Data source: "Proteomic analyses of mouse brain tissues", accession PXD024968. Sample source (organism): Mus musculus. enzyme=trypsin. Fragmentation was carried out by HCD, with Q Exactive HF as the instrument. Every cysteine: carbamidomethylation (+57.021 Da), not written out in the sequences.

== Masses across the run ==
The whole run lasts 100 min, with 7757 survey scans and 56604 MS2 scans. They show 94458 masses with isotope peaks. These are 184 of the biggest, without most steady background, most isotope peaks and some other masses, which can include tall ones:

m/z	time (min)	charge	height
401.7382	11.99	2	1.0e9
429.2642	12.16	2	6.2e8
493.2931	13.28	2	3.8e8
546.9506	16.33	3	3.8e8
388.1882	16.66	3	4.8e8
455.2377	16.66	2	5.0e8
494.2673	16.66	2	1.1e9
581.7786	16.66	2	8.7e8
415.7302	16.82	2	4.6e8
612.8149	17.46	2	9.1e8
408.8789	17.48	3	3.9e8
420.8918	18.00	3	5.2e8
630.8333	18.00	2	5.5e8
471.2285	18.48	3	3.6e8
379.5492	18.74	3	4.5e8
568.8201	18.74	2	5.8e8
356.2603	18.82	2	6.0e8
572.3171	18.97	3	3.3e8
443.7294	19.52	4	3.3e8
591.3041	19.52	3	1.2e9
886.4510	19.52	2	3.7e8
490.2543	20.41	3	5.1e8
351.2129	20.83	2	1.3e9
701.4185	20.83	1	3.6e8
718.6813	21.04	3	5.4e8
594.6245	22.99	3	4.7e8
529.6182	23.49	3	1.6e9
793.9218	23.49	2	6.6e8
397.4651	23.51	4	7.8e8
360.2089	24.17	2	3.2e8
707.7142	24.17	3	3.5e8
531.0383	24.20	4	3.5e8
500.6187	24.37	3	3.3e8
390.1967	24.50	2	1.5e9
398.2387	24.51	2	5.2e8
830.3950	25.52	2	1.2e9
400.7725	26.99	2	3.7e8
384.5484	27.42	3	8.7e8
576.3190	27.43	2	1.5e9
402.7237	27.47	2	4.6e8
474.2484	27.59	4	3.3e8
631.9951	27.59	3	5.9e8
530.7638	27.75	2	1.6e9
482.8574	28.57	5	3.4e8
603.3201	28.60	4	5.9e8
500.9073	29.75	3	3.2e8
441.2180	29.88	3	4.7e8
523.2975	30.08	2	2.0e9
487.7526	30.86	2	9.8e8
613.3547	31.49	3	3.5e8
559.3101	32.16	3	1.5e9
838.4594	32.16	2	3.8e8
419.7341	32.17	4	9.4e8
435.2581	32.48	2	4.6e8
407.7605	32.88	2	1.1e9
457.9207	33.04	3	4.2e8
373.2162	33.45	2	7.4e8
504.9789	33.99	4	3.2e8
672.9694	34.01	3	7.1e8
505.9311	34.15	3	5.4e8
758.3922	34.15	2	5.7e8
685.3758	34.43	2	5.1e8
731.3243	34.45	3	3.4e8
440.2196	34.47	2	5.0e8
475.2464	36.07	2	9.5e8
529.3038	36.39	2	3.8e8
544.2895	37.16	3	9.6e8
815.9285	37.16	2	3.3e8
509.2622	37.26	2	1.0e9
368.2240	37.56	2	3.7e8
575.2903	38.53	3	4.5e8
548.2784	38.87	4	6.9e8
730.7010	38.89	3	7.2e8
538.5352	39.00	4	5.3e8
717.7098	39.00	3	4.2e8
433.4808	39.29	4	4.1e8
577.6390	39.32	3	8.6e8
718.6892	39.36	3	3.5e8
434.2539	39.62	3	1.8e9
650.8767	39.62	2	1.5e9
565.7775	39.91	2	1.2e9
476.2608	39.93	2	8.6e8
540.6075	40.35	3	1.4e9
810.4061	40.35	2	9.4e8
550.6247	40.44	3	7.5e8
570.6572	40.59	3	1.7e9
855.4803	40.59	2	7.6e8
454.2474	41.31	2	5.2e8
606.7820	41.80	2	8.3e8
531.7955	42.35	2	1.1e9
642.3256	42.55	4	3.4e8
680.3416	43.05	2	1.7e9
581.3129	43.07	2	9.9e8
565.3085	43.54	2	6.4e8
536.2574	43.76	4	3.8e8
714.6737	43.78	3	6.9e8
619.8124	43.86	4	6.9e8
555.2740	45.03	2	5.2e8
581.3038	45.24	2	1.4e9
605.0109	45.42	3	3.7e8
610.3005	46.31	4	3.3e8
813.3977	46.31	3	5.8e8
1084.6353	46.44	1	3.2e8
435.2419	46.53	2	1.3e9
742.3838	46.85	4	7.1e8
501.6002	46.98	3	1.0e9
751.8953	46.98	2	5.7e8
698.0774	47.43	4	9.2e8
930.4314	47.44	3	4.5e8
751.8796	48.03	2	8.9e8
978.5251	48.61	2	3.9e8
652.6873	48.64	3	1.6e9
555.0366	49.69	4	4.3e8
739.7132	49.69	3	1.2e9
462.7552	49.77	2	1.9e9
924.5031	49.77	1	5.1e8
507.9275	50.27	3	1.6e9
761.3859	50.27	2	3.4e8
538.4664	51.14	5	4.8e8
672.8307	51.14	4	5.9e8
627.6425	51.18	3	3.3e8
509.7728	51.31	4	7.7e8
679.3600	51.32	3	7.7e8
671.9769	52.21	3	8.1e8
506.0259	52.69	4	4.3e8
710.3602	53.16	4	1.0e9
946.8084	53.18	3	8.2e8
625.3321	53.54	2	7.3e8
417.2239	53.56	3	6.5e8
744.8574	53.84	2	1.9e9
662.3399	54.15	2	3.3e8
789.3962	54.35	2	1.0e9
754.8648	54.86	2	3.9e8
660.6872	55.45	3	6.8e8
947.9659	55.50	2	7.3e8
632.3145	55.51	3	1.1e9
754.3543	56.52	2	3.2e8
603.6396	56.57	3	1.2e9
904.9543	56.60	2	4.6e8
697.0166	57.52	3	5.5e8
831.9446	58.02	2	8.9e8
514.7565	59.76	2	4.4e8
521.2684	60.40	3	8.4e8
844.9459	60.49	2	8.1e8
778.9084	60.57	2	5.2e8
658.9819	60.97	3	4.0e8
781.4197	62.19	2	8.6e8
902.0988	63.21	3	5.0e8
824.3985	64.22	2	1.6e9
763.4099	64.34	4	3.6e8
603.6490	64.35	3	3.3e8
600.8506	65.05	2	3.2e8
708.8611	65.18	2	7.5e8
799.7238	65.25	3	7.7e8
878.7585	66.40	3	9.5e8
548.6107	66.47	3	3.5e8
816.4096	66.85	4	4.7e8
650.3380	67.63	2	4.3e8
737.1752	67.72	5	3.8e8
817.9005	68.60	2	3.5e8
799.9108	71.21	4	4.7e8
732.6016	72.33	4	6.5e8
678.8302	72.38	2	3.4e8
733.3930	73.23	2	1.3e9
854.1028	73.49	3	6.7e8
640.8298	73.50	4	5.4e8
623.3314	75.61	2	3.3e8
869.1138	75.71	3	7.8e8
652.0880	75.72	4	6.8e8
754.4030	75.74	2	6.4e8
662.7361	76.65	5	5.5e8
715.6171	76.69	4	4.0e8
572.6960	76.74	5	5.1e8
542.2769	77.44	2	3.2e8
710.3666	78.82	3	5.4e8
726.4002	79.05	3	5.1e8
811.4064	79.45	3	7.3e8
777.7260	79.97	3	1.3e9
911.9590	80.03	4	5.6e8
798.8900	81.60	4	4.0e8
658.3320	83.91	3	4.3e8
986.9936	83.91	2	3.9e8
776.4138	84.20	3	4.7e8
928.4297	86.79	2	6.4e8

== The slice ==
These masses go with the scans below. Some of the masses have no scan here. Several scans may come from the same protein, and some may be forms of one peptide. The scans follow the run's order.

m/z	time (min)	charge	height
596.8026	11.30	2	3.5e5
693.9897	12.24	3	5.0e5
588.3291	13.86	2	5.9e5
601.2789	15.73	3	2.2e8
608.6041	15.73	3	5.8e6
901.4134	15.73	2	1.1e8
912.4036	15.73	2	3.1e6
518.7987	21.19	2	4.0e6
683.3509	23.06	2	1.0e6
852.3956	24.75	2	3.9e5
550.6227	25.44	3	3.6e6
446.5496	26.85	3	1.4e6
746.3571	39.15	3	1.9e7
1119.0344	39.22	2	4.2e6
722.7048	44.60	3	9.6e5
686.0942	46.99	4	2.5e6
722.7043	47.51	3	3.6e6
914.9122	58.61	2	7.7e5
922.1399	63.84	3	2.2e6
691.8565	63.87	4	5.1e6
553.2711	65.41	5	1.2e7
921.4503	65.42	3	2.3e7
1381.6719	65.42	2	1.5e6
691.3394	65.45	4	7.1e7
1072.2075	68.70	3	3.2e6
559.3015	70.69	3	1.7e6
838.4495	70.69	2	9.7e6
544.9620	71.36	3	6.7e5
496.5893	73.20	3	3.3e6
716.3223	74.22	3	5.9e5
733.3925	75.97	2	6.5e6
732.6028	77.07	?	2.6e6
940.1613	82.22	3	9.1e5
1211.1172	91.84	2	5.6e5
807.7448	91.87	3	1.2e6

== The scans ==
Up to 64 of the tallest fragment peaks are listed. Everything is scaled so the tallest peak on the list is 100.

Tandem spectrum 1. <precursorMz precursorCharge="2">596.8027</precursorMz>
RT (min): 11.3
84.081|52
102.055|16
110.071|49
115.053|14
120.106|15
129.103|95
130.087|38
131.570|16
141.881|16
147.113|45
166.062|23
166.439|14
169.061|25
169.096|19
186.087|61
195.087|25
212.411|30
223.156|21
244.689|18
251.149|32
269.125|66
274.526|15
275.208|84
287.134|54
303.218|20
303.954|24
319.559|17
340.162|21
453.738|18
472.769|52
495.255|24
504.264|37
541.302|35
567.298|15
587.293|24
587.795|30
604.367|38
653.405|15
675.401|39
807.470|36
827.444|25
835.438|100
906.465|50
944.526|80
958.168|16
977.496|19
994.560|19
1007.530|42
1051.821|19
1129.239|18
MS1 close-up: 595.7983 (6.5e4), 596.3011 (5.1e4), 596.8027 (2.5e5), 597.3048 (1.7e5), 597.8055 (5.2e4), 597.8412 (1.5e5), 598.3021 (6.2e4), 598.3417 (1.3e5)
Putative IDs:
1) ANTACATLDKK [0.99]
From: a variant or close relative of Myosin-4 (Myh4, Q5SX39)
Fragment assignments:
147.113 y1
275.208 y2
604.367 y5
675.401 y6
835.438 y7
906.465 y8
453.738 y8^2
1007.530 y9
504.264 y9^2
186.087 b2
287.134 b3
129.103 y1-H2O
130.087 y1-NH3
495.255 y9-H2O^2
169.061 b2-NH3
269.125 b3-H2O
340.162 b4-H2O
587.795 parent-H2O^2
84.081 immonium K-NH3

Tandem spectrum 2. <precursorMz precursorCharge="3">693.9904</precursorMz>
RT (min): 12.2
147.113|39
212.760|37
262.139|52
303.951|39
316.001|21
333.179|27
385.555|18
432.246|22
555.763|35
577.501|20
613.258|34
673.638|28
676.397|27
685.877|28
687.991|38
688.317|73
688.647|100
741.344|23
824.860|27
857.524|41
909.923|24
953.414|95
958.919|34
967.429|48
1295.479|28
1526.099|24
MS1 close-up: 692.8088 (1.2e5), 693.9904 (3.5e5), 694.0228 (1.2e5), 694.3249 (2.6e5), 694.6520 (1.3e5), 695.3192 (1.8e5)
Putative IDs:
1) QKQREEQAEPDGTEVADK with a sodium ion in place of a proton (+21.982 Da) (unlocalised) [0.40]
From: Myosin-4 (Myh4, Q5SX39) (or a close relative), if the peptide is right
Fragment assignments:
147.113 y1
262.139 y2
333.179 y3
432.246 y4
741.344 y7
953.414 y9
824.860 b14^2
909.923 b16^2
967.429 b17^2
555.763 b9-NH3^2
958.919 b17-NH3^2
687.991 parent-H2O^3
688.317 parent-NH3^3
688.647 parent-NH3^3 isotope

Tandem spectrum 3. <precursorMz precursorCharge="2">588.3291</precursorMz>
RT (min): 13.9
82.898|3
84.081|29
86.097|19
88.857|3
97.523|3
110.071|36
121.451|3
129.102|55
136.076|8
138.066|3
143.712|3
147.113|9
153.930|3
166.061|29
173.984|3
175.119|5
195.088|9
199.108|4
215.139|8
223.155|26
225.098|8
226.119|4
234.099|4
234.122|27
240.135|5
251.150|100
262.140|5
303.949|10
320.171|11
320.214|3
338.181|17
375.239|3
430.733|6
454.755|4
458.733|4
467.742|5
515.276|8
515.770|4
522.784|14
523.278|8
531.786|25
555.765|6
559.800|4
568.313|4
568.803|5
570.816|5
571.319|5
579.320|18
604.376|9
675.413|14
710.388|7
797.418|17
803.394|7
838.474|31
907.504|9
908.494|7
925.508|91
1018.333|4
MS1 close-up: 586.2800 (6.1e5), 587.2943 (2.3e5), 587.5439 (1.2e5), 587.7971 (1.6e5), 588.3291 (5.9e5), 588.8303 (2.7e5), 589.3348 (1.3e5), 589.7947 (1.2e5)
Putative IDs:
1) LHSYATSIRK [0.99]
From: Isocitrate dehydrogenase [NAD] subunit gamma 1, mitochondrial (Idh3g, P70404)
Fragment assignments:
147.113 y1
604.376 y5
675.413 y6
838.474 y7
925.508 y8
531.786 y9^2
251.150 b2
338.181 b3
515.276 b9^2
129.102 y1-H2O
907.504 y8-H2O
522.784 y9-H2O^2
523.278 y9-NH3^2
320.171 b3-H2O
223.155 a2
579.320 parent-H2O^2
225.098 int. HS
84.081 immonium K-NH3
86.097 immonium L/I
110.071 immonium H
136.076 immonium Y

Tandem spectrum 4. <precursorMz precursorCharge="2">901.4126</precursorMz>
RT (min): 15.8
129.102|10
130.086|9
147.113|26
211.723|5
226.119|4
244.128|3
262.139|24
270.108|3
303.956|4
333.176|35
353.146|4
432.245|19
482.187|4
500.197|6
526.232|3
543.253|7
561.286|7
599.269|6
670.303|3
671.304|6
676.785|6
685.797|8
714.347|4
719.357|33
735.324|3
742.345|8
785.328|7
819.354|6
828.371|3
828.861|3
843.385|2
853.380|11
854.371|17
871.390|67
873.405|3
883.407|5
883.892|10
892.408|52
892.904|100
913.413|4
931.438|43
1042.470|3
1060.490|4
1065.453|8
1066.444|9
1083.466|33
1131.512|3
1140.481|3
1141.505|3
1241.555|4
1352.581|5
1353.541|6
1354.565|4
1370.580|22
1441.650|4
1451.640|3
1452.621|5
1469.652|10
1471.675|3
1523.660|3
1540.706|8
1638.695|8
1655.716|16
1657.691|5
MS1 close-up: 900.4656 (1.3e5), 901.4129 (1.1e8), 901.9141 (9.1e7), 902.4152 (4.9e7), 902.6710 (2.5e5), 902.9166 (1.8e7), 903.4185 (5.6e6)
Putative IDs:
1) QREEQAEPDGTEVADK [0.99]
From: Myosin-4 (Myh4, Q5SX39) (or a close relative)
Fragment assignments:
147.113 y1
262.139 y2
333.176 y3
432.245 y4
561.286 y5
719.357 y7
931.438 y9
1060.490 y10
1131.512 y11
543.253 b4
671.304 b5
742.345 b6
871.390 b7
1083.466 b9
1140.481 b10
1241.555 b11
1370.580 b12
685.797 b12^2
1469.652 b13
735.324 b13^2
1540.706 b14
1655.716 b15
828.371 b15^2
129.102 y1-H2O
130.086 y1-NH3
244.128 y2-H2O
913.413 y9-H2O
1042.470 y10-H2O
828.861 y15-NH3^2
526.232 b4-NH3
853.380 b7-H2O
854.371 b7-NH3
1065.453 b9-H2O
1066.444 b9-NH3
1352.581 b12-H2O
1353.541 b12-NH3
676.785 b12-H2O^2
1451.640 b13-H2O
1452.621 b13-NH3
1523.660 b14-NH3
1638.695 b15-NH3
819.354 b15-H2O^2
1441.650 a13
892.408 parent-H2O^2
892.904 parent-NH3^2
270.108 int. PDG
500.197 int. PDGTE
599.269 int. PDGTEV

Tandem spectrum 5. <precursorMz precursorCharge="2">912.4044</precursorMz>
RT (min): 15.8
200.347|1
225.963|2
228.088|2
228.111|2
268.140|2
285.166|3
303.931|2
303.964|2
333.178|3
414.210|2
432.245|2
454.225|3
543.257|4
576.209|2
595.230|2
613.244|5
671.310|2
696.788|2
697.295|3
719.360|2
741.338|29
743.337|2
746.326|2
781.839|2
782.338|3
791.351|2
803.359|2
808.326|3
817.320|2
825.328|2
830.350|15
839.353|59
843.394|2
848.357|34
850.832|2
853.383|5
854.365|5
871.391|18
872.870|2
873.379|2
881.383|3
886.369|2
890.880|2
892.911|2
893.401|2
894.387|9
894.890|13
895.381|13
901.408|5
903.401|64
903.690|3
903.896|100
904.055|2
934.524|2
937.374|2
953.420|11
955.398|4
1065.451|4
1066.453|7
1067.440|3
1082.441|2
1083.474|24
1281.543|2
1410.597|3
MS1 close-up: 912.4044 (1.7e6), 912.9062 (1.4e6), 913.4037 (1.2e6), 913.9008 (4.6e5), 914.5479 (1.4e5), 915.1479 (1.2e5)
Against scan 4, this peptide measures about 21.98 Da heavier. The peaks in common include that scan's b4, b5, b7, b9, y3 and y4. Moved by the same mass, divided by the ion's charge: that scan's b12^2 to 696.788, b13^2 to 746.326, b15^2 to 839.353, y7 to 741.338, y9 to 953.420.
Putative IDs:
1) QREEQAEPDGTEVADK plus a sodium ion in place of a proton (+21.982 Da), site not determined [0.90]
From: Myosin-4 (Myh4, Q5SX39) (or a close relative)
Fragment assignments:
333.178 y3
432.245 y4
741.338 y7
953.420 y9
1281.543 y12
1410.597 y13
285.166 b2
414.210 b3
543.257 b4
671.310 b5
871.391 b7
1083.474 b9
696.788 b12^2
746.326 b13^2
781.839 b14^2
839.353 b15^2
697.295 y13-NH3^2
268.140 b2-NH3
853.383 b7-H2O
854.365 b7-NH3
1065.451 b9-H2O
1066.453 b9-NH3
830.350 b15-H2O^2
843.394 a7
903.401 parent-H2O^2
903.896 parent-NH3^2
782.338 b14^2 isotope

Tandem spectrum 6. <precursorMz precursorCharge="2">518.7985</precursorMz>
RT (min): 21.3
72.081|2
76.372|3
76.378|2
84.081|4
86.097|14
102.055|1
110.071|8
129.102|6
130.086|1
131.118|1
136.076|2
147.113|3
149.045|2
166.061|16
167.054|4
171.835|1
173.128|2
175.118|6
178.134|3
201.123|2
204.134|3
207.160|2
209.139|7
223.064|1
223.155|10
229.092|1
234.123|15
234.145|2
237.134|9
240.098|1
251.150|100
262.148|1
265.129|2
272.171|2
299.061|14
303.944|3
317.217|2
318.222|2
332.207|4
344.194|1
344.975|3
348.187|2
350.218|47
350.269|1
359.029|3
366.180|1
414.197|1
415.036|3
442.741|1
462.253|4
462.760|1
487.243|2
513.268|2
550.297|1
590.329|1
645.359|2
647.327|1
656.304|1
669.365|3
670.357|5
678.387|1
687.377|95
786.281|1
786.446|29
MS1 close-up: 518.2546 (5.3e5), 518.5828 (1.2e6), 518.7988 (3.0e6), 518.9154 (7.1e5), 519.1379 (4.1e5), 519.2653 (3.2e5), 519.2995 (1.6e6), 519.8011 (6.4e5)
Putative IDs:
1) LHVPTSQVR [0.99]
From: Myotilin (Myot, Q9JIF9)
Fragment assignments:
175.118 y1
590.329 y5
687.377 y6
344.194 y6^2
786.446 y7
462.253 y8^2
251.150 b2
350.218 b3
669.365 y6-H2O
670.357 y6-NH3
332.207 b3-H2O
223.155 a2
209.139 int. HV-CO
237.134 int. HV
414.197 int. PTSQ
513.268 int. PTSQV
72.081 immonium V
86.097 immonium L/I
110.071 immonium H

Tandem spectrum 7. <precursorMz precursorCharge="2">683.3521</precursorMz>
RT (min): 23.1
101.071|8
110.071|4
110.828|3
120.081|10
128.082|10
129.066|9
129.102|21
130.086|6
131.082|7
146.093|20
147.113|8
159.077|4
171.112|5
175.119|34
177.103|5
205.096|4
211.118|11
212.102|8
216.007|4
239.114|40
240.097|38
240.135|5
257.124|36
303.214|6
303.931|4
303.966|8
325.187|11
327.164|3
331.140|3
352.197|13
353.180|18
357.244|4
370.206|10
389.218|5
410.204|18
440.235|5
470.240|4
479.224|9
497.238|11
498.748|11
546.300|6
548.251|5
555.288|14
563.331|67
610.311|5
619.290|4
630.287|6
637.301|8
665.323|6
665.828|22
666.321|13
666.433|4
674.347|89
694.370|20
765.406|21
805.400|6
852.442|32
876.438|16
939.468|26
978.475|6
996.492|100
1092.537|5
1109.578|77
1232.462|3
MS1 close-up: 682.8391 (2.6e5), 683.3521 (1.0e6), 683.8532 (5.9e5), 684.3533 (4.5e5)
Putative IDs:
1) QQIGSSAMPYKR [0.99]
From: Adenylosuccinate lyase (Adsl, P54822)
Fragment assignments:
175.119 y1
303.214 y2
563.331 y4
694.370 y5
765.406 y6
852.442 y7
939.468 y8
470.240 y8^2
996.492 y9
498.748 y9^2
1109.578 y10
555.288 y10^2
257.124 b2
370.206 b3
546.300 y4-NH3
978.475 y9-H2O
1092.537 y10-NH3
610.311 y11-H2O^2
239.114 b2-H2O
240.097 b2-NH3
352.197 b3-H2O
353.180 b3-NH3
410.204 b4-NH3
497.238 b5-NH3
101.071 a1
674.347 parent-H2O^2
131.082 int. SA-CO
159.077 int. SA
171.112 int. IG
389.218 int. PYK

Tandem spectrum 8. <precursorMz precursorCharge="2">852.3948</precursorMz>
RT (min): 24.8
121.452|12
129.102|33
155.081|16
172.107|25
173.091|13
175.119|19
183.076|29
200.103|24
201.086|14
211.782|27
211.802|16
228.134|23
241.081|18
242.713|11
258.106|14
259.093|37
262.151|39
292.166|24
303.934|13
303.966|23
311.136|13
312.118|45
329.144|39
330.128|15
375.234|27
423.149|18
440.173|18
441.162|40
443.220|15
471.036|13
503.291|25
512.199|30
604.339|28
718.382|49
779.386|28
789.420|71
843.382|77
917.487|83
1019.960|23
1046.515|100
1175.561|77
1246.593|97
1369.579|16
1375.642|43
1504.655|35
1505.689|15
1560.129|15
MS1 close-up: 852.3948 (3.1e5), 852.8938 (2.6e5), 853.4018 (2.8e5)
Putative IDs:
1) QAEEAEEQANTQLSR [0.99]
From: a variant or close relative of Myosin-4 (Myh4, Q5SX39)
Fragment assignments:
175.119 y1
262.151 y2
375.234 y3
503.291 y4
604.339 y5
718.382 y6
789.420 y7
1046.515 y9
1175.561 y10
1246.593 y11
1375.642 y12
200.103 b2
329.144 b3
183.076 b2-NH3
311.136 b3-H2O
312.118 b3-NH3
440.173 b4-H2O
441.162 b4-NH3
512.199 b5-NH3
172.107 a2
843.382 parent-H2O^2
173.091 int. AE-CO
201.086 int. AE
241.081 int. EE-H2O
258.106 int. EQ
259.093 int. EE
330.128 int. AEE

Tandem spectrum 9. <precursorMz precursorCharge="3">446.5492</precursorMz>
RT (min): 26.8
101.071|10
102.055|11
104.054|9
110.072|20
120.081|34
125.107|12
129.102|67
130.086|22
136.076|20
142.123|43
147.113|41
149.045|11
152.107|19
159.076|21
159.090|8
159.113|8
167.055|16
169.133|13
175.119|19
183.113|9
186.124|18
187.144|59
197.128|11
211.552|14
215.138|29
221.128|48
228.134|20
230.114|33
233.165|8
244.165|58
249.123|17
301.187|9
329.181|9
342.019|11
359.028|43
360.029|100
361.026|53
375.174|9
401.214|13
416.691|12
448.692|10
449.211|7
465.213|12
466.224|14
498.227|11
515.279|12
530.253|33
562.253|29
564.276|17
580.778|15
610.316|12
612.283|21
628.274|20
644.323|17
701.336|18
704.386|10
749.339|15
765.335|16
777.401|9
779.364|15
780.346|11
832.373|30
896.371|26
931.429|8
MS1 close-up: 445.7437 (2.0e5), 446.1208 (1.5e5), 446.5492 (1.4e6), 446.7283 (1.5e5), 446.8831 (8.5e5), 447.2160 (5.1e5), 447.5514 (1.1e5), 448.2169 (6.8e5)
Putative IDs:
1) LTGAVM(ox)HYGNMK [0.65]
2) LTGAVMHYGNM(ox)K [0.35]
From: Myosin-4 (Myh4, Q5SX39) (or a close relative)
Fragment assignments (best match):
147.113 y1
449.211 y4
612.283 y5
749.339 y6
375.174 y6^2
896.371 y7
448.692 y7^2
498.227 y8^2
562.253 y10^2
215.138 b2
129.102 y1-H2O
130.086 y1-NH3
832.373 y7-CH4SO
416.691 y7-CH4SO^2
466.224 y8-CH4SO^2
530.253 y10-CH4SO^2
197.128 b2-H2O
187.144 a2
244.165 a3
228.134 int. GAV
230.114 int. TGA
329.181 int. TGAV
104.054 immonium M
110.072 immonium H
136.076 immonium Y

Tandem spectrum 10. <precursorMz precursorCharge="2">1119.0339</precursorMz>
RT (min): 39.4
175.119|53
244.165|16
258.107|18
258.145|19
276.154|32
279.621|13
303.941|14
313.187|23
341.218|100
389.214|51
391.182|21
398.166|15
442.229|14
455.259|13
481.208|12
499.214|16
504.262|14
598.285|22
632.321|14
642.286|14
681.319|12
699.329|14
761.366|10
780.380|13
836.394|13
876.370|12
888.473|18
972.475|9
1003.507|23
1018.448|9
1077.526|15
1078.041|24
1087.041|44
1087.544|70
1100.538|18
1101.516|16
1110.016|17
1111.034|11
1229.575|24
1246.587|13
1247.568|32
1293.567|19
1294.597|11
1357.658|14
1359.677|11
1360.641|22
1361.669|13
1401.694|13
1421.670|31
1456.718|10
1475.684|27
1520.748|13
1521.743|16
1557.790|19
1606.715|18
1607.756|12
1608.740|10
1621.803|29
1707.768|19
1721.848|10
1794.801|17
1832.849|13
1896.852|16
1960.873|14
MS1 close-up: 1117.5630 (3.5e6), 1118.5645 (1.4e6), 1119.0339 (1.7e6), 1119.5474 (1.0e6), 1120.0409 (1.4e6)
Putative IDs:
1) TEGGATVTVKDDQVFSM(ox)NPPK [0.90]
From: Myosin-4 (Myh4, Q5SX39)
Fragment assignments:
244.165 y2
341.218 y3
455.259 y4
836.394 y7
1293.567 y11
1421.670 y12
1520.748 y13
1621.803 y14
1401.694 b14
1896.852 b18
1229.575 y11-CH4SO
1557.790 y14-CH4SO
398.166 b5-H2O
499.214 b6-H2O
598.285 b7-H2O
699.329 b8-H2O
1832.849 b18-CH4SO
1087.041 parent-CH4SO^2
1110.016 parent-H2O^2
481.208 int. VFSM(ox)
1087.544 parent-CH4SO^2 isotope
1521.743 y13 isotope

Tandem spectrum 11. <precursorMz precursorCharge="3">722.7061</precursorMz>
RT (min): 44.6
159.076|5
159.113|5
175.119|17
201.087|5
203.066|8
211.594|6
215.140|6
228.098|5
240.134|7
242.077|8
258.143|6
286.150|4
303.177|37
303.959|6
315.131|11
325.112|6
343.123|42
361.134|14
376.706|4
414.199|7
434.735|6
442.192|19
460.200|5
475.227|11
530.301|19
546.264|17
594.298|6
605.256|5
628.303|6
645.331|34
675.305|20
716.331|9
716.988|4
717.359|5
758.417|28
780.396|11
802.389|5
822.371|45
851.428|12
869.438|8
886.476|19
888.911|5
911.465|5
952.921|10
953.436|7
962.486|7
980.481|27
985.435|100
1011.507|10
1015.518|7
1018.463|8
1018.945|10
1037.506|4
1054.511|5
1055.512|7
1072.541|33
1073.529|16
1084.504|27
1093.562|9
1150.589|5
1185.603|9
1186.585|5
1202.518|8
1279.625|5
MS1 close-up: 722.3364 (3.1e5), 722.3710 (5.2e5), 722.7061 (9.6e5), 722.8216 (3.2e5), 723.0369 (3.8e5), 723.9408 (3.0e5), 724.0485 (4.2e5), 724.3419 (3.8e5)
Putative IDs:
1) KKHADTVAELGEQIDNLQR with an M+1 precursor [0.60]
From: a variant or close relative of Myosin-4 (Myh4, Q5SX39), if the peptide is right
Fragment assignments:
175.119 y1
303.177 y2
530.301 y4
645.331 y5
758.417 y6
886.476 y7
1015.518 y8
1072.541 y9
286.150 y2-NH3
628.303 y5-NH3
869.438 y7-NH3
434.735 y7-H2O^2
1055.512 y9-NH3
315.131 int. GEQ

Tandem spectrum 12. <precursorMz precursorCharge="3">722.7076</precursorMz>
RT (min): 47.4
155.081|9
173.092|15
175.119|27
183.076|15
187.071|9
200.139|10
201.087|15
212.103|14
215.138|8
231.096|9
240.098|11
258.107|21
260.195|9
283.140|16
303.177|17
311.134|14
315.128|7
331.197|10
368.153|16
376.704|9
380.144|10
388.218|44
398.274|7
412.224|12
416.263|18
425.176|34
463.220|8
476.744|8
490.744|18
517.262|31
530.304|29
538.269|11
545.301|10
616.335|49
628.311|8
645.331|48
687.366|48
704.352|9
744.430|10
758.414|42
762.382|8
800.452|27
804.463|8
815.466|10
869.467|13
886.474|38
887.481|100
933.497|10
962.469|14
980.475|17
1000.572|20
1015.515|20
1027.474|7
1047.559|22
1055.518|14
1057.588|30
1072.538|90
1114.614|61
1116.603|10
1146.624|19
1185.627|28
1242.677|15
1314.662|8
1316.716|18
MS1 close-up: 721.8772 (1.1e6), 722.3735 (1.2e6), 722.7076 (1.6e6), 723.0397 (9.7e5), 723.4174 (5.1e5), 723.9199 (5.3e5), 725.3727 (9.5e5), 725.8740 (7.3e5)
Putative IDs:
1) KKHADTVAELGEQIDNLQR with an M+1 precursor [0.90]
From: a variant or close relative of Myosin-4 (Myh4, Q5SX39)
Fragment assignments:
175.119 y1
303.177 y2
416.263 y3
530.304 y4
645.331 y5
758.414 y6
886.474 y7
1015.515 y8
1072.538 y9
1185.627 y10
1314.662 y11
1055.518 y9-NH3
315.128 int. GEQ
425.176 int. HADT
887.481 y7 isotope

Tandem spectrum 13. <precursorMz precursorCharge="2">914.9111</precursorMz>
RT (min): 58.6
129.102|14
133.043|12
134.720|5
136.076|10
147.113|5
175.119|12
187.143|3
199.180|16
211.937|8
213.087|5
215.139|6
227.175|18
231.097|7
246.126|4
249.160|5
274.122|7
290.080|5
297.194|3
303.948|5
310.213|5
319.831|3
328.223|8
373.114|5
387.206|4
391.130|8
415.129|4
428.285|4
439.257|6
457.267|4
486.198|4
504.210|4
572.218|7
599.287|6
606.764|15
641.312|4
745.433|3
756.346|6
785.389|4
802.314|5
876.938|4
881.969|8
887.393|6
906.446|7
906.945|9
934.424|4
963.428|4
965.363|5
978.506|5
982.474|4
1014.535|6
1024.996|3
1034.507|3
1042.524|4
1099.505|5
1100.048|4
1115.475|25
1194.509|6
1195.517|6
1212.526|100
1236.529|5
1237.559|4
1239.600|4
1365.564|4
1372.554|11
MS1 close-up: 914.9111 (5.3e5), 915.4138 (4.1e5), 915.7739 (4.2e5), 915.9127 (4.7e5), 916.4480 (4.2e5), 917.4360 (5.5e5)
Putative IDs:
1) LLTECPPMMDTEYTK [0.99]
From: Exportin-2 (Cse1l, Q9ERK4)
Fragment assignments:
147.113 y1
641.312 y5
756.346 y6
887.393 y7
1115.475 y9
1212.526 y10
606.764 y10^2
1372.554 y11
227.175 b2
328.223 b3
457.267 b4
129.102 y1-H2O
1194.509 y10-H2O
1195.517 y10-NH3
310.213 b3-H2O
439.257 b4-H2O
599.287 b5-H2O
199.180 a2
187.143 int. LT-CO
213.087 int. TE-H2O
215.139 int. LT
231.097 int. TE
290.080 int. EC
373.114 int. TEC-H2O
391.130 int. TEC
504.210 int. LTEC
572.218 int. PPMMD
133.043 immonium C(cam)
136.076 immonium Y

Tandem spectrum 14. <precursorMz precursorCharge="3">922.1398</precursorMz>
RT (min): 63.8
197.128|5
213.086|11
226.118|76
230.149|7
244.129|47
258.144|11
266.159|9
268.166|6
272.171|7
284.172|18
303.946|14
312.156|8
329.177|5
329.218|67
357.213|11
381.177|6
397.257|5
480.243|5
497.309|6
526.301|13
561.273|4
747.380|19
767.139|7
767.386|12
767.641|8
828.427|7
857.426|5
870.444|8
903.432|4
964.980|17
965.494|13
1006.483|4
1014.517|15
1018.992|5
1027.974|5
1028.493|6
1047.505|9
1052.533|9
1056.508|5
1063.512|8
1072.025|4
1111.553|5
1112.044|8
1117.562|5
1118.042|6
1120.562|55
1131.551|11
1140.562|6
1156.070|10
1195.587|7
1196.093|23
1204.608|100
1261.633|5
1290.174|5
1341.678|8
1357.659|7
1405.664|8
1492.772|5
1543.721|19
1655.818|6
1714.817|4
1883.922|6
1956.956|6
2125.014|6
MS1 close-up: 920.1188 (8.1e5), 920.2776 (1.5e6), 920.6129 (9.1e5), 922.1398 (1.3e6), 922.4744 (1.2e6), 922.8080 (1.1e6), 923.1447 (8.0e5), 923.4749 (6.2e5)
Putative IDs:
1) VSGLPAPDVSWYLNGRPVQSDELHK [0.99]
From: Myotilin (Myot, Q9JIF9)
Fragment assignments:
284.172 y2
397.257 y3
526.301 y4
1052.533 y9
1492.772 y13
1655.818 y14
828.427 y14^2
964.980 y16^2
1014.517 y17^2
1072.025 y18^2
1120.562 y19^2
1156.070 y20^2
1204.608 y21^2
244.129 b3
357.213 b4
266.159 y2-H2O
312.156 y5-H2O^2
2125.014 y18-H2O
1063.512 y18-NH3^2
1112.044 y19-NH3^2
1195.587 y21-H2O^2
1196.093 y21-NH3^2
226.118 b3-H2O
1111.553 b21-NH3^2
329.218 a4
197.128 int. PV
213.086 int. PD
258.144 int. SGL
268.166 int. GLP
381.177 int. PAPD
480.243 int. PAPDV

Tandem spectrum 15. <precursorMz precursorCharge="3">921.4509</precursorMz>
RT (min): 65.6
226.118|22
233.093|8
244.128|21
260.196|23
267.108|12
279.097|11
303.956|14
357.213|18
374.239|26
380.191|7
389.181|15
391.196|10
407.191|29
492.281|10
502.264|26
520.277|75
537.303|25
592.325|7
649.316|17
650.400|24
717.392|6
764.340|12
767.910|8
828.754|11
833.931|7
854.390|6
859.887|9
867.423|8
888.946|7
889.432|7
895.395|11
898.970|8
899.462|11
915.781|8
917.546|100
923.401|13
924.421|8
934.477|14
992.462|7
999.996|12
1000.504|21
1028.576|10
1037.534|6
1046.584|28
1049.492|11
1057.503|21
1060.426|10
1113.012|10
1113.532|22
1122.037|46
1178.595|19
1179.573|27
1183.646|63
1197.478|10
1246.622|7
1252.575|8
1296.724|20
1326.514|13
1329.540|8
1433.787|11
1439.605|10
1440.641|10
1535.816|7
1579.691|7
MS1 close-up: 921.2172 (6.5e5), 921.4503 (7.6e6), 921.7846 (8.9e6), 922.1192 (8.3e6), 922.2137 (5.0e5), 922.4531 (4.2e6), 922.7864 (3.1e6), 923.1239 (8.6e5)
Putative IDs:
1) YDKIEDMAMMTHLHEPAVLYNLK [0.99]
From: Myosin-4 (Myh4, Q5SX39) (or a close relative)
Fragment assignments:
260.196 y2
374.239 y3
537.303 y4
917.546 y8
1046.584 y9
1183.646 y10
592.325 y10^2
1296.724 y11
1433.787 y12
717.392 y12^2
767.910 y13^2
898.970 y15^2
934.477 y16^2
999.996 y17^2
1057.503 y18^2
1122.037 y19^2
1178.595 y20^2
828.754 y21^3
279.097 b2
407.191 b3
520.277 b4
649.316 b5
764.340 b6
895.395 b7
1329.540 b11
1579.691 b13
923.401 b15^2
1113.532 b19^2
357.213 y3-NH3
1028.576 y9-H2O
1113.012 y19-H2O^2
389.181 b3-H2O
502.264 b4-H2O
492.281 a4
915.781 parent-NH3^3
233.093 int. MT
244.128 int. DK
267.108 int. HE
380.191 int. LHE
391.196 int. LYN
1000.504 y17^2 isotope

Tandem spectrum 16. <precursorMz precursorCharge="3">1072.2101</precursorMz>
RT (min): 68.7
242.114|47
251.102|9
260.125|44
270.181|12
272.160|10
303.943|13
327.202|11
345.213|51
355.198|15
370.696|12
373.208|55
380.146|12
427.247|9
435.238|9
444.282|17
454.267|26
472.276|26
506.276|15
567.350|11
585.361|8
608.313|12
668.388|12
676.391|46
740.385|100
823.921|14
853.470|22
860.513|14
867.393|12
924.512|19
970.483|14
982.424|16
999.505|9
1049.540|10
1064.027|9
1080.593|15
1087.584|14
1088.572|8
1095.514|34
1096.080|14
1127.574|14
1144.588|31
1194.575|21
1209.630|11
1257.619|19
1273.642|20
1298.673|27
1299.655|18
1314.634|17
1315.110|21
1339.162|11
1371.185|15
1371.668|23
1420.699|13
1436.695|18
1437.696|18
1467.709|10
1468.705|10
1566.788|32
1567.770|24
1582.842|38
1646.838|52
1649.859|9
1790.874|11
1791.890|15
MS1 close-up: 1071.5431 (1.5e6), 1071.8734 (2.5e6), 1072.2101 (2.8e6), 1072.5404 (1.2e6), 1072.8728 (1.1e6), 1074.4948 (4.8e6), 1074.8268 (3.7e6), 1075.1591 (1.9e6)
Putative IDs: no confident match
Seems to contain ions of: TTGIVLDSGDGVTHNVPIYEGYALPHAIM(ox)R, charge 3, m/z 1071.54; its peaks: b3 260.125, b4 373.208, y3 435.238, b5 472.276, y4 506.276, b6 585.361, y6 740.385, y7 853.470, y8 924.512, y10 1144.588, y11 1273.642, y12 1436.695, b15 1467.709, y14 1646.838

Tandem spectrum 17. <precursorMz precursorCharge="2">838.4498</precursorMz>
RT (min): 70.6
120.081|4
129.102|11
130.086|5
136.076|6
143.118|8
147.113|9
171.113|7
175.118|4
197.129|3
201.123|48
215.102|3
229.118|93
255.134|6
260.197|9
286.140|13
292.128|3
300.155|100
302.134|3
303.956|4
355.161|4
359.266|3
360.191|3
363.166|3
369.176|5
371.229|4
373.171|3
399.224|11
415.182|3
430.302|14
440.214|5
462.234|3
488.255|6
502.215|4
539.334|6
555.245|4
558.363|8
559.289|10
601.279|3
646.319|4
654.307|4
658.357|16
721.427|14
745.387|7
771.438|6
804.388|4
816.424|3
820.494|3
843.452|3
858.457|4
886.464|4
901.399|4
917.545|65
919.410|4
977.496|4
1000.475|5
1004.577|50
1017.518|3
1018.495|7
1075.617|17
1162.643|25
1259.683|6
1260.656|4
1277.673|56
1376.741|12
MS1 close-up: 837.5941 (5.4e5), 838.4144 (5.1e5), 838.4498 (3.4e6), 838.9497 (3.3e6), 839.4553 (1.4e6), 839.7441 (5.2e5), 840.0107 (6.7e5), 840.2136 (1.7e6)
Putative IDs:
1) DLAVDSASPVYQAVIK [0.99]
From: LIM domain-binding protein 3 (Ldb3, Q9JKS4)
Fragment assignments:
147.113 y1
260.197 y2
359.266 y3
430.302 y4
558.363 y5
721.427 y6
820.494 y7
917.545 y8
1004.577 y9
1075.617 y10
1162.643 y11
1277.673 y12
1376.741 y13
229.118 b2
300.155 b3
399.224 b4
601.279 b6
129.102 y1-H2O
130.086 y1-NH3
1260.656 y12-NH3
654.307 b7-H2O
201.123 a2
371.229 a4
143.118 int. AV-CO
171.113 int. AV
197.129 int. PV
215.102 int. VD
286.140 int. AVD
292.128 int. YQ
302.134 int. VDS
360.191 int. PVY
363.166 int. YQA
373.171 int. AVDS
462.234 int. VYQA
559.289 int. PVYQA
658.357 int. PVYQAV
136.076 immonium Y

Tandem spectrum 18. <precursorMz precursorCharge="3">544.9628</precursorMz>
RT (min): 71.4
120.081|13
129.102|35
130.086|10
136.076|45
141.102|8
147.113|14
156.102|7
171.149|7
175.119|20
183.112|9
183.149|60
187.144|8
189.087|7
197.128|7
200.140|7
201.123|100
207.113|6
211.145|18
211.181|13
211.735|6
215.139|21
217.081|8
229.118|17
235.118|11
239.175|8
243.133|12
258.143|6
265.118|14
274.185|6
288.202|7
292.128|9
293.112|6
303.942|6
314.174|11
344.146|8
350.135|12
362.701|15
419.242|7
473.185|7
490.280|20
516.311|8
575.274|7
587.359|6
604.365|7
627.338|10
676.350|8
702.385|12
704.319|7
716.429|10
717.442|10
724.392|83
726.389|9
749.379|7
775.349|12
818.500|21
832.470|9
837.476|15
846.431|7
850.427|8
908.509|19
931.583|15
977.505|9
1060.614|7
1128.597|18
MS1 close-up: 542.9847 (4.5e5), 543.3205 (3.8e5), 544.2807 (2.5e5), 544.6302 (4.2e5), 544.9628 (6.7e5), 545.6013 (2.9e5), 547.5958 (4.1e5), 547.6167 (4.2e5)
Putative IDs:
1) DIDDLELTLTKVEK with an M+1 precursor [0.99]
From: a variant or close relative of Myosin-4 (Myh4, Q5SX39)
Fragment assignments:
147.113 y1
604.365 y5
717.442 y6
818.500 y7
931.583 y8
1060.614 y9
587.359 y10^2
702.385 y12^2
229.118 b2
344.146 b3
129.102 y1-H2O
130.086 y1-NH3
258.143 y2-H2O
201.123 a2
473.185 int. DDLE

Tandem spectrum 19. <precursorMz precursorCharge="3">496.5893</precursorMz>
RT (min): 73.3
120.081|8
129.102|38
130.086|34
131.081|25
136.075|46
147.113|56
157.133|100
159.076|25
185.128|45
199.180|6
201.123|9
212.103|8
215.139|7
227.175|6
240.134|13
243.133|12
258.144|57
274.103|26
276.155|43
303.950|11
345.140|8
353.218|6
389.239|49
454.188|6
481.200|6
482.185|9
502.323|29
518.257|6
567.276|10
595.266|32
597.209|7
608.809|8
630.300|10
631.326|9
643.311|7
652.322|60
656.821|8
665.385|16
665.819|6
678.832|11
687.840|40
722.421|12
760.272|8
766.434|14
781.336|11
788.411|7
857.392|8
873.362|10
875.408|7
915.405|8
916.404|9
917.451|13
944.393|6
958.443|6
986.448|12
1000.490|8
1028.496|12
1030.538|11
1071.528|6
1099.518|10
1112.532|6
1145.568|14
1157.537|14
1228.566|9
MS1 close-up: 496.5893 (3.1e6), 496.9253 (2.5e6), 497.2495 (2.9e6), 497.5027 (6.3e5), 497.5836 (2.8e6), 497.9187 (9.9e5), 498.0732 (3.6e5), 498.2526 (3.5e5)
Putative IDs: unknown

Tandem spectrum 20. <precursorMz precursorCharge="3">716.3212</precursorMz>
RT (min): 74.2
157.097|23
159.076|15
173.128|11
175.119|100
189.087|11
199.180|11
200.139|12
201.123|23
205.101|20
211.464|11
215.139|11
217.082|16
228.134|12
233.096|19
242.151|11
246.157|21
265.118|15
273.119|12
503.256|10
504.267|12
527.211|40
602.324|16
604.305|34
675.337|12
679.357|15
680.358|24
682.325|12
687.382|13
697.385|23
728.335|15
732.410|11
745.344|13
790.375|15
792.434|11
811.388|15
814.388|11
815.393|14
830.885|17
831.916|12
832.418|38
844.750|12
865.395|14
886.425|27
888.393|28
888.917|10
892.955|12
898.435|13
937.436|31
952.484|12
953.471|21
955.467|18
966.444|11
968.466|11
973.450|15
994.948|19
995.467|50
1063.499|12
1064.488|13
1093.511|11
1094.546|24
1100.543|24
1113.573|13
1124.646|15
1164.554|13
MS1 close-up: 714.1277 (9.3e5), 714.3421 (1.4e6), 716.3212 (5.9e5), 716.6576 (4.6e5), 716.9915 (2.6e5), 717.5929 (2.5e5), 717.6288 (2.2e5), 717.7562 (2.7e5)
Putative IDs:
1) GTGGVDTAAVADVYDISNIDR + a calcium ion in place of two protons (+37.947 Da) (site open) [0.90]
From: Creatine kinase S-type, mitochondrial (Ckmt2, Q6P8J7)
Fragment assignments:
175.119 y1
604.305 y5
832.418 y7
1094.546 y9
830.885 y15^2
888.393 y16^2
966.444 y18^2
994.948 y19^2
159.076 b2
273.119 b4
815.393 y7-NH3
811.388 b10-H2O
242.151 int. AAV

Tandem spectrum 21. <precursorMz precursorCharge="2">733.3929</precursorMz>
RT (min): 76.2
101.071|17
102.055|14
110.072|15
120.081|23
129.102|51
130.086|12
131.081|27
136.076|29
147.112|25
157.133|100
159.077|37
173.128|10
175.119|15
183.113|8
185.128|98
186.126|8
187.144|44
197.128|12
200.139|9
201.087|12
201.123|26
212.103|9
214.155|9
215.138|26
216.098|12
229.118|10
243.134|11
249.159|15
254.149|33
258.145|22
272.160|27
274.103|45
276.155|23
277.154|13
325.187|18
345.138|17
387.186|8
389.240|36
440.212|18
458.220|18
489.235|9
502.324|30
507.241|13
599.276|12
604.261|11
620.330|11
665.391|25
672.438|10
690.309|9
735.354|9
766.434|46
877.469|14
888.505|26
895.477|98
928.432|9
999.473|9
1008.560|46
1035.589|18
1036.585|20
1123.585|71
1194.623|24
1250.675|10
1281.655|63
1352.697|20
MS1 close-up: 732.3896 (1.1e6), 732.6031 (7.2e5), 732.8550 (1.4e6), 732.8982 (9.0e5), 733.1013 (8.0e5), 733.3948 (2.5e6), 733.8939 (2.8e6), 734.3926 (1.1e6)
Putative IDs:
1) LASADIETYLLEK [0.99]
From: Myosin-4 (Myh4, Q5SX39) (or a close relative)
Fragment assignments:
147.112 y1
276.155 y2
389.240 y3
502.324 y4
665.391 y5
766.434 y6
895.477 y7
1008.560 y8
1123.585 y9
1194.623 y10
1281.655 y11
1352.697 y12
185.128 b2
272.160 b3
458.220 b5
129.102 y1-H2O
130.086 y1-NH3
258.145 y2-H2O
877.469 y7-H2O
254.149 b3-H2O
325.187 b4-H2O
440.212 b5-H2O
157.133 a2
131.081 int. AS-CO
159.077 int. AS
201.123 int. DI-CO
215.138 int. IE-CO
229.118 int. DI
243.134 int. IE
249.159 int. YL-CO
274.103 int. SAD
277.154 int. YL
345.138 int. ASAD
387.186 int. SADI
507.241 int. IETY
102.055 immonium E
136.076 immonium Y

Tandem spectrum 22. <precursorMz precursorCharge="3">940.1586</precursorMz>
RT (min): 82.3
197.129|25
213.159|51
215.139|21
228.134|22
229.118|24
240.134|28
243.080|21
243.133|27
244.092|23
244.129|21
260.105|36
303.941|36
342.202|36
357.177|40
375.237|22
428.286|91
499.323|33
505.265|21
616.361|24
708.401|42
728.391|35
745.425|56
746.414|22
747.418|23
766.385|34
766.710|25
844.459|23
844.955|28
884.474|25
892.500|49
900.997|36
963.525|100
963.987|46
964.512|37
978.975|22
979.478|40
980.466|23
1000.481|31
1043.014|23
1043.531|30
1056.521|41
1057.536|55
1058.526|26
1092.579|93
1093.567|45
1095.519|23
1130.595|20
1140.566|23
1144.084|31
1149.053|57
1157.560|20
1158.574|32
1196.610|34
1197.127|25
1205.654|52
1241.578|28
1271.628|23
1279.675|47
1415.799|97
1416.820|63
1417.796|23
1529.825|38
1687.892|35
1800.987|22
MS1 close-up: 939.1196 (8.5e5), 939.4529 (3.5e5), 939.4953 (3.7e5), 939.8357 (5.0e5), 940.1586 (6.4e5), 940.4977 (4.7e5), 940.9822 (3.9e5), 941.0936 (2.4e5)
Putative IDs:
1) MQGTLEDQIISANPLLEAFGNAKTVR with an M+2 precursor [0.45]
2) MQGTLEDQ(deam)IISANPLLEAFGNAKTVR with an M+1 precursor [0.40]
From: Myosin-4 (Myh4, Q5SX39) (or a close relative)
Fragment assignments (best match):
375.237 y3
745.425 y7
892.500 y8
963.525 y9
1092.579 y10
1205.654 y11
1415.799 y13
708.401 y13^2
1529.825 y14
1687.892 y16
844.459 y16^2
1800.987 y17
900.997 y17^2
260.105 b2
728.391 y7-NH3
243.080 b2-NH3
357.177 int. DQI
844.955 y16^2 isotope

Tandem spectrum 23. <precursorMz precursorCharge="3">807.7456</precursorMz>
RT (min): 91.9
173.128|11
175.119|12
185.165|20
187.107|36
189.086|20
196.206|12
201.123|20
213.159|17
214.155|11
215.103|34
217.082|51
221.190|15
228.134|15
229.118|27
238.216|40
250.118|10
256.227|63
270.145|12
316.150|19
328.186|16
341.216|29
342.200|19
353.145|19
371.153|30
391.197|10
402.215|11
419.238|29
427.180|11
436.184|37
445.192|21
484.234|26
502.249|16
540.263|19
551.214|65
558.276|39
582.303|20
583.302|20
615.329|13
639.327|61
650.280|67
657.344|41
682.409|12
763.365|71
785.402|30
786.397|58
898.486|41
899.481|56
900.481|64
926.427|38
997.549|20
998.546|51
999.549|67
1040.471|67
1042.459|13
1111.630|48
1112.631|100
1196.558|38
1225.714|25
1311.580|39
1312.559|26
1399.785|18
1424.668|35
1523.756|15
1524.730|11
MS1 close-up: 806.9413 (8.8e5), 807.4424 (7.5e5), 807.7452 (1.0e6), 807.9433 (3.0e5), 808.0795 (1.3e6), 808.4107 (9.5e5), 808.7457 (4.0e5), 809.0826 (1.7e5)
Putative IDs:
1) SEVELVQIVIDGVNYLVDCEK [0.99]
From: Creatine kinase S-type, mitochondrial (Ckmt2, Q6P8J7)
Fragment assignments:
436.184 y3
551.214 y4
650.280 y5
763.365 y6
926.427 y7
1040.471 y8
1196.558 y10
1311.580 y11
1424.668 y12
217.082 b2
316.150 b3
445.192 b4
558.276 b5
657.344 b6
785.402 b7
898.486 b8
997.549 b9
427.180 b4-H2O
540.263 b5-H2O
639.327 b6-H2O
189.086 a2
185.165 int. LV-CO
201.123 int. EV-CO
213.159 int. LV
228.134 int. VQ
229.118 int. EV
328.186 int. VID
341.216 int. LVQ
342.200 int. VEL
391.197 int. NYL
Likely co-fragmented peptide: DVSSIIVLFGYPFR, charge 2, m/z 806.94; its peaks: y1 175.119, b2 215.103, y3 419.238, b5 502.249, y4 582.303, b6 615.329, y6 786.397, y7 899.481, y8 998.546, y9 1111.630

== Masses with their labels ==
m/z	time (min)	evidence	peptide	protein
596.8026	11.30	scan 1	ANTACATLDKK	a variant or close relative of Myh4
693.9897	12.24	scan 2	QKQREEQAEPDGTEVADK + a sodium ion in place of a proton (+21.982 Da) (site open) (only a guess)	Myh4 (or a close relative), if the peptide is right
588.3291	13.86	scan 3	LHSYATSIRK	Idh3g
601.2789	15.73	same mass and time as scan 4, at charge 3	QREEQAEPDGTEVADK	Myh4 (or a close relative)
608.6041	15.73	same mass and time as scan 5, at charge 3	QREEQAEPDGTEVADK with a sodium ion in place of a proton (+21.982 Da) (unlocalised)	Myh4 (or a close relative)
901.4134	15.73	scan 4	QREEQAEPDGTEVADK	Myh4 (or a close relative)
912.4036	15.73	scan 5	QREEQAEPDGTEVADK and a sodium ion in place of a proton (+21.982 Da), position not fixed by the fragments	Myh4 (or a close relative)
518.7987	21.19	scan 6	LHVPTSQVR	Myot
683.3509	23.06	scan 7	QQIGSSAMPYKR	Adsl
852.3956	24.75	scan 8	QAEEAEEQANTQLSR	a variant or close relative of Myh4
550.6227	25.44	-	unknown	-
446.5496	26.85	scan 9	LTGAVM(ox)HYGNMK (site uncertain)	Myh4 (or a close relative)
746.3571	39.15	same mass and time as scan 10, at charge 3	TEGGATVTVKDDQVFSM(ox)NPPK	Myh4
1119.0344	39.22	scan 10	TEGGATVTVKDDQVFSM(ox)NPPK	Myh4
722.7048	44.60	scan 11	KKHADTVAELGEQIDNLQR with an M+1 precursor (uncertain)	a variant or close relative of Myh4, if the peptide is right
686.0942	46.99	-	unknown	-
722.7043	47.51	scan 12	KKHADTVAELGEQIDNLQR with an M+1 precursor	a variant or close relative of Myh4
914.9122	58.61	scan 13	LLTECPPMMDTEYTK	Cse1l
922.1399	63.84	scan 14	VSGLPAPDVSWYLNGRPVQSDELHK	Myot
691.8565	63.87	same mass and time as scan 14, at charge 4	VSGLPAPDVSWYLNGRPVQSDELHK	Myot
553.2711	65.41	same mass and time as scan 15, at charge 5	YDKIEDMAMMTHLHEPAVLYNLK	Myh4 (or a close relative)
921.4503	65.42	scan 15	YDKIEDMAMMTHLHEPAVLYNLK	Myh4 (or a close relative)
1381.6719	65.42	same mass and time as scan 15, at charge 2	YDKIEDMAMMTHLHEPAVLYNLK	Myh4 (or a close relative)
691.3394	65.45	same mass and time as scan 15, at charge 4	YDKIEDMAMMTHLHEPAVLYNLK	Myh4 (or a close relative)
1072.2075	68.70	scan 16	unknown	-
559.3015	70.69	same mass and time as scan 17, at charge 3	DLAVDSASPVYQAVIK	Ldb3
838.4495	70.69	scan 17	DLAVDSASPVYQAVIK	Ldb3
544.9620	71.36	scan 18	DIDDLELTLTKVEK with an M+1 precursor	a variant or close relative of Myh4
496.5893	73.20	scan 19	unknown	-
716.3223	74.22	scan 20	GTGGVDTAAVADVYDISNIDR, carrying a calcium ion in place of two protons (+37.947 Da) at an undetermined site	Ckmt2
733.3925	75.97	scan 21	LASADIETYLLEK	Myh4 (or a close relative)
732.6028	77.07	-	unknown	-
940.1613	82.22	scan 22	MQGTLEDQIISANPLLEAFGNAKTVR with an M+2 precursor (uncertain)	Myh4 (or a close relative)
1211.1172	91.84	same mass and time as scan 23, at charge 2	SEVELVQIVIDGVNYLVDCEK	Ckmt2
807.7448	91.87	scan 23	SEVELVQIVIDGVNYLVDCEK	Ckmt2

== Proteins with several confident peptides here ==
- Scans 1, 4, 5, 8, 9, 10, 12, 15, 18, 21 and 22: 10 peptides of Myosin-4 (Myh4, Q5SX39) or of its close relatives. Scans 2 and 11 may belong here too.
- Scans 6 and 14: 2 peptides of Myotilin (Myot, Q9JIF9). These scans cover residues 218-226 and 271-295 of its 496 residues.
- Scans 20 and 23: 2 peptides of Creatine kinase S-type, mitochondrial (Ckmt2, Q6P8J7). These scans cover residues 355-375 and 379-399 of its 419 residues.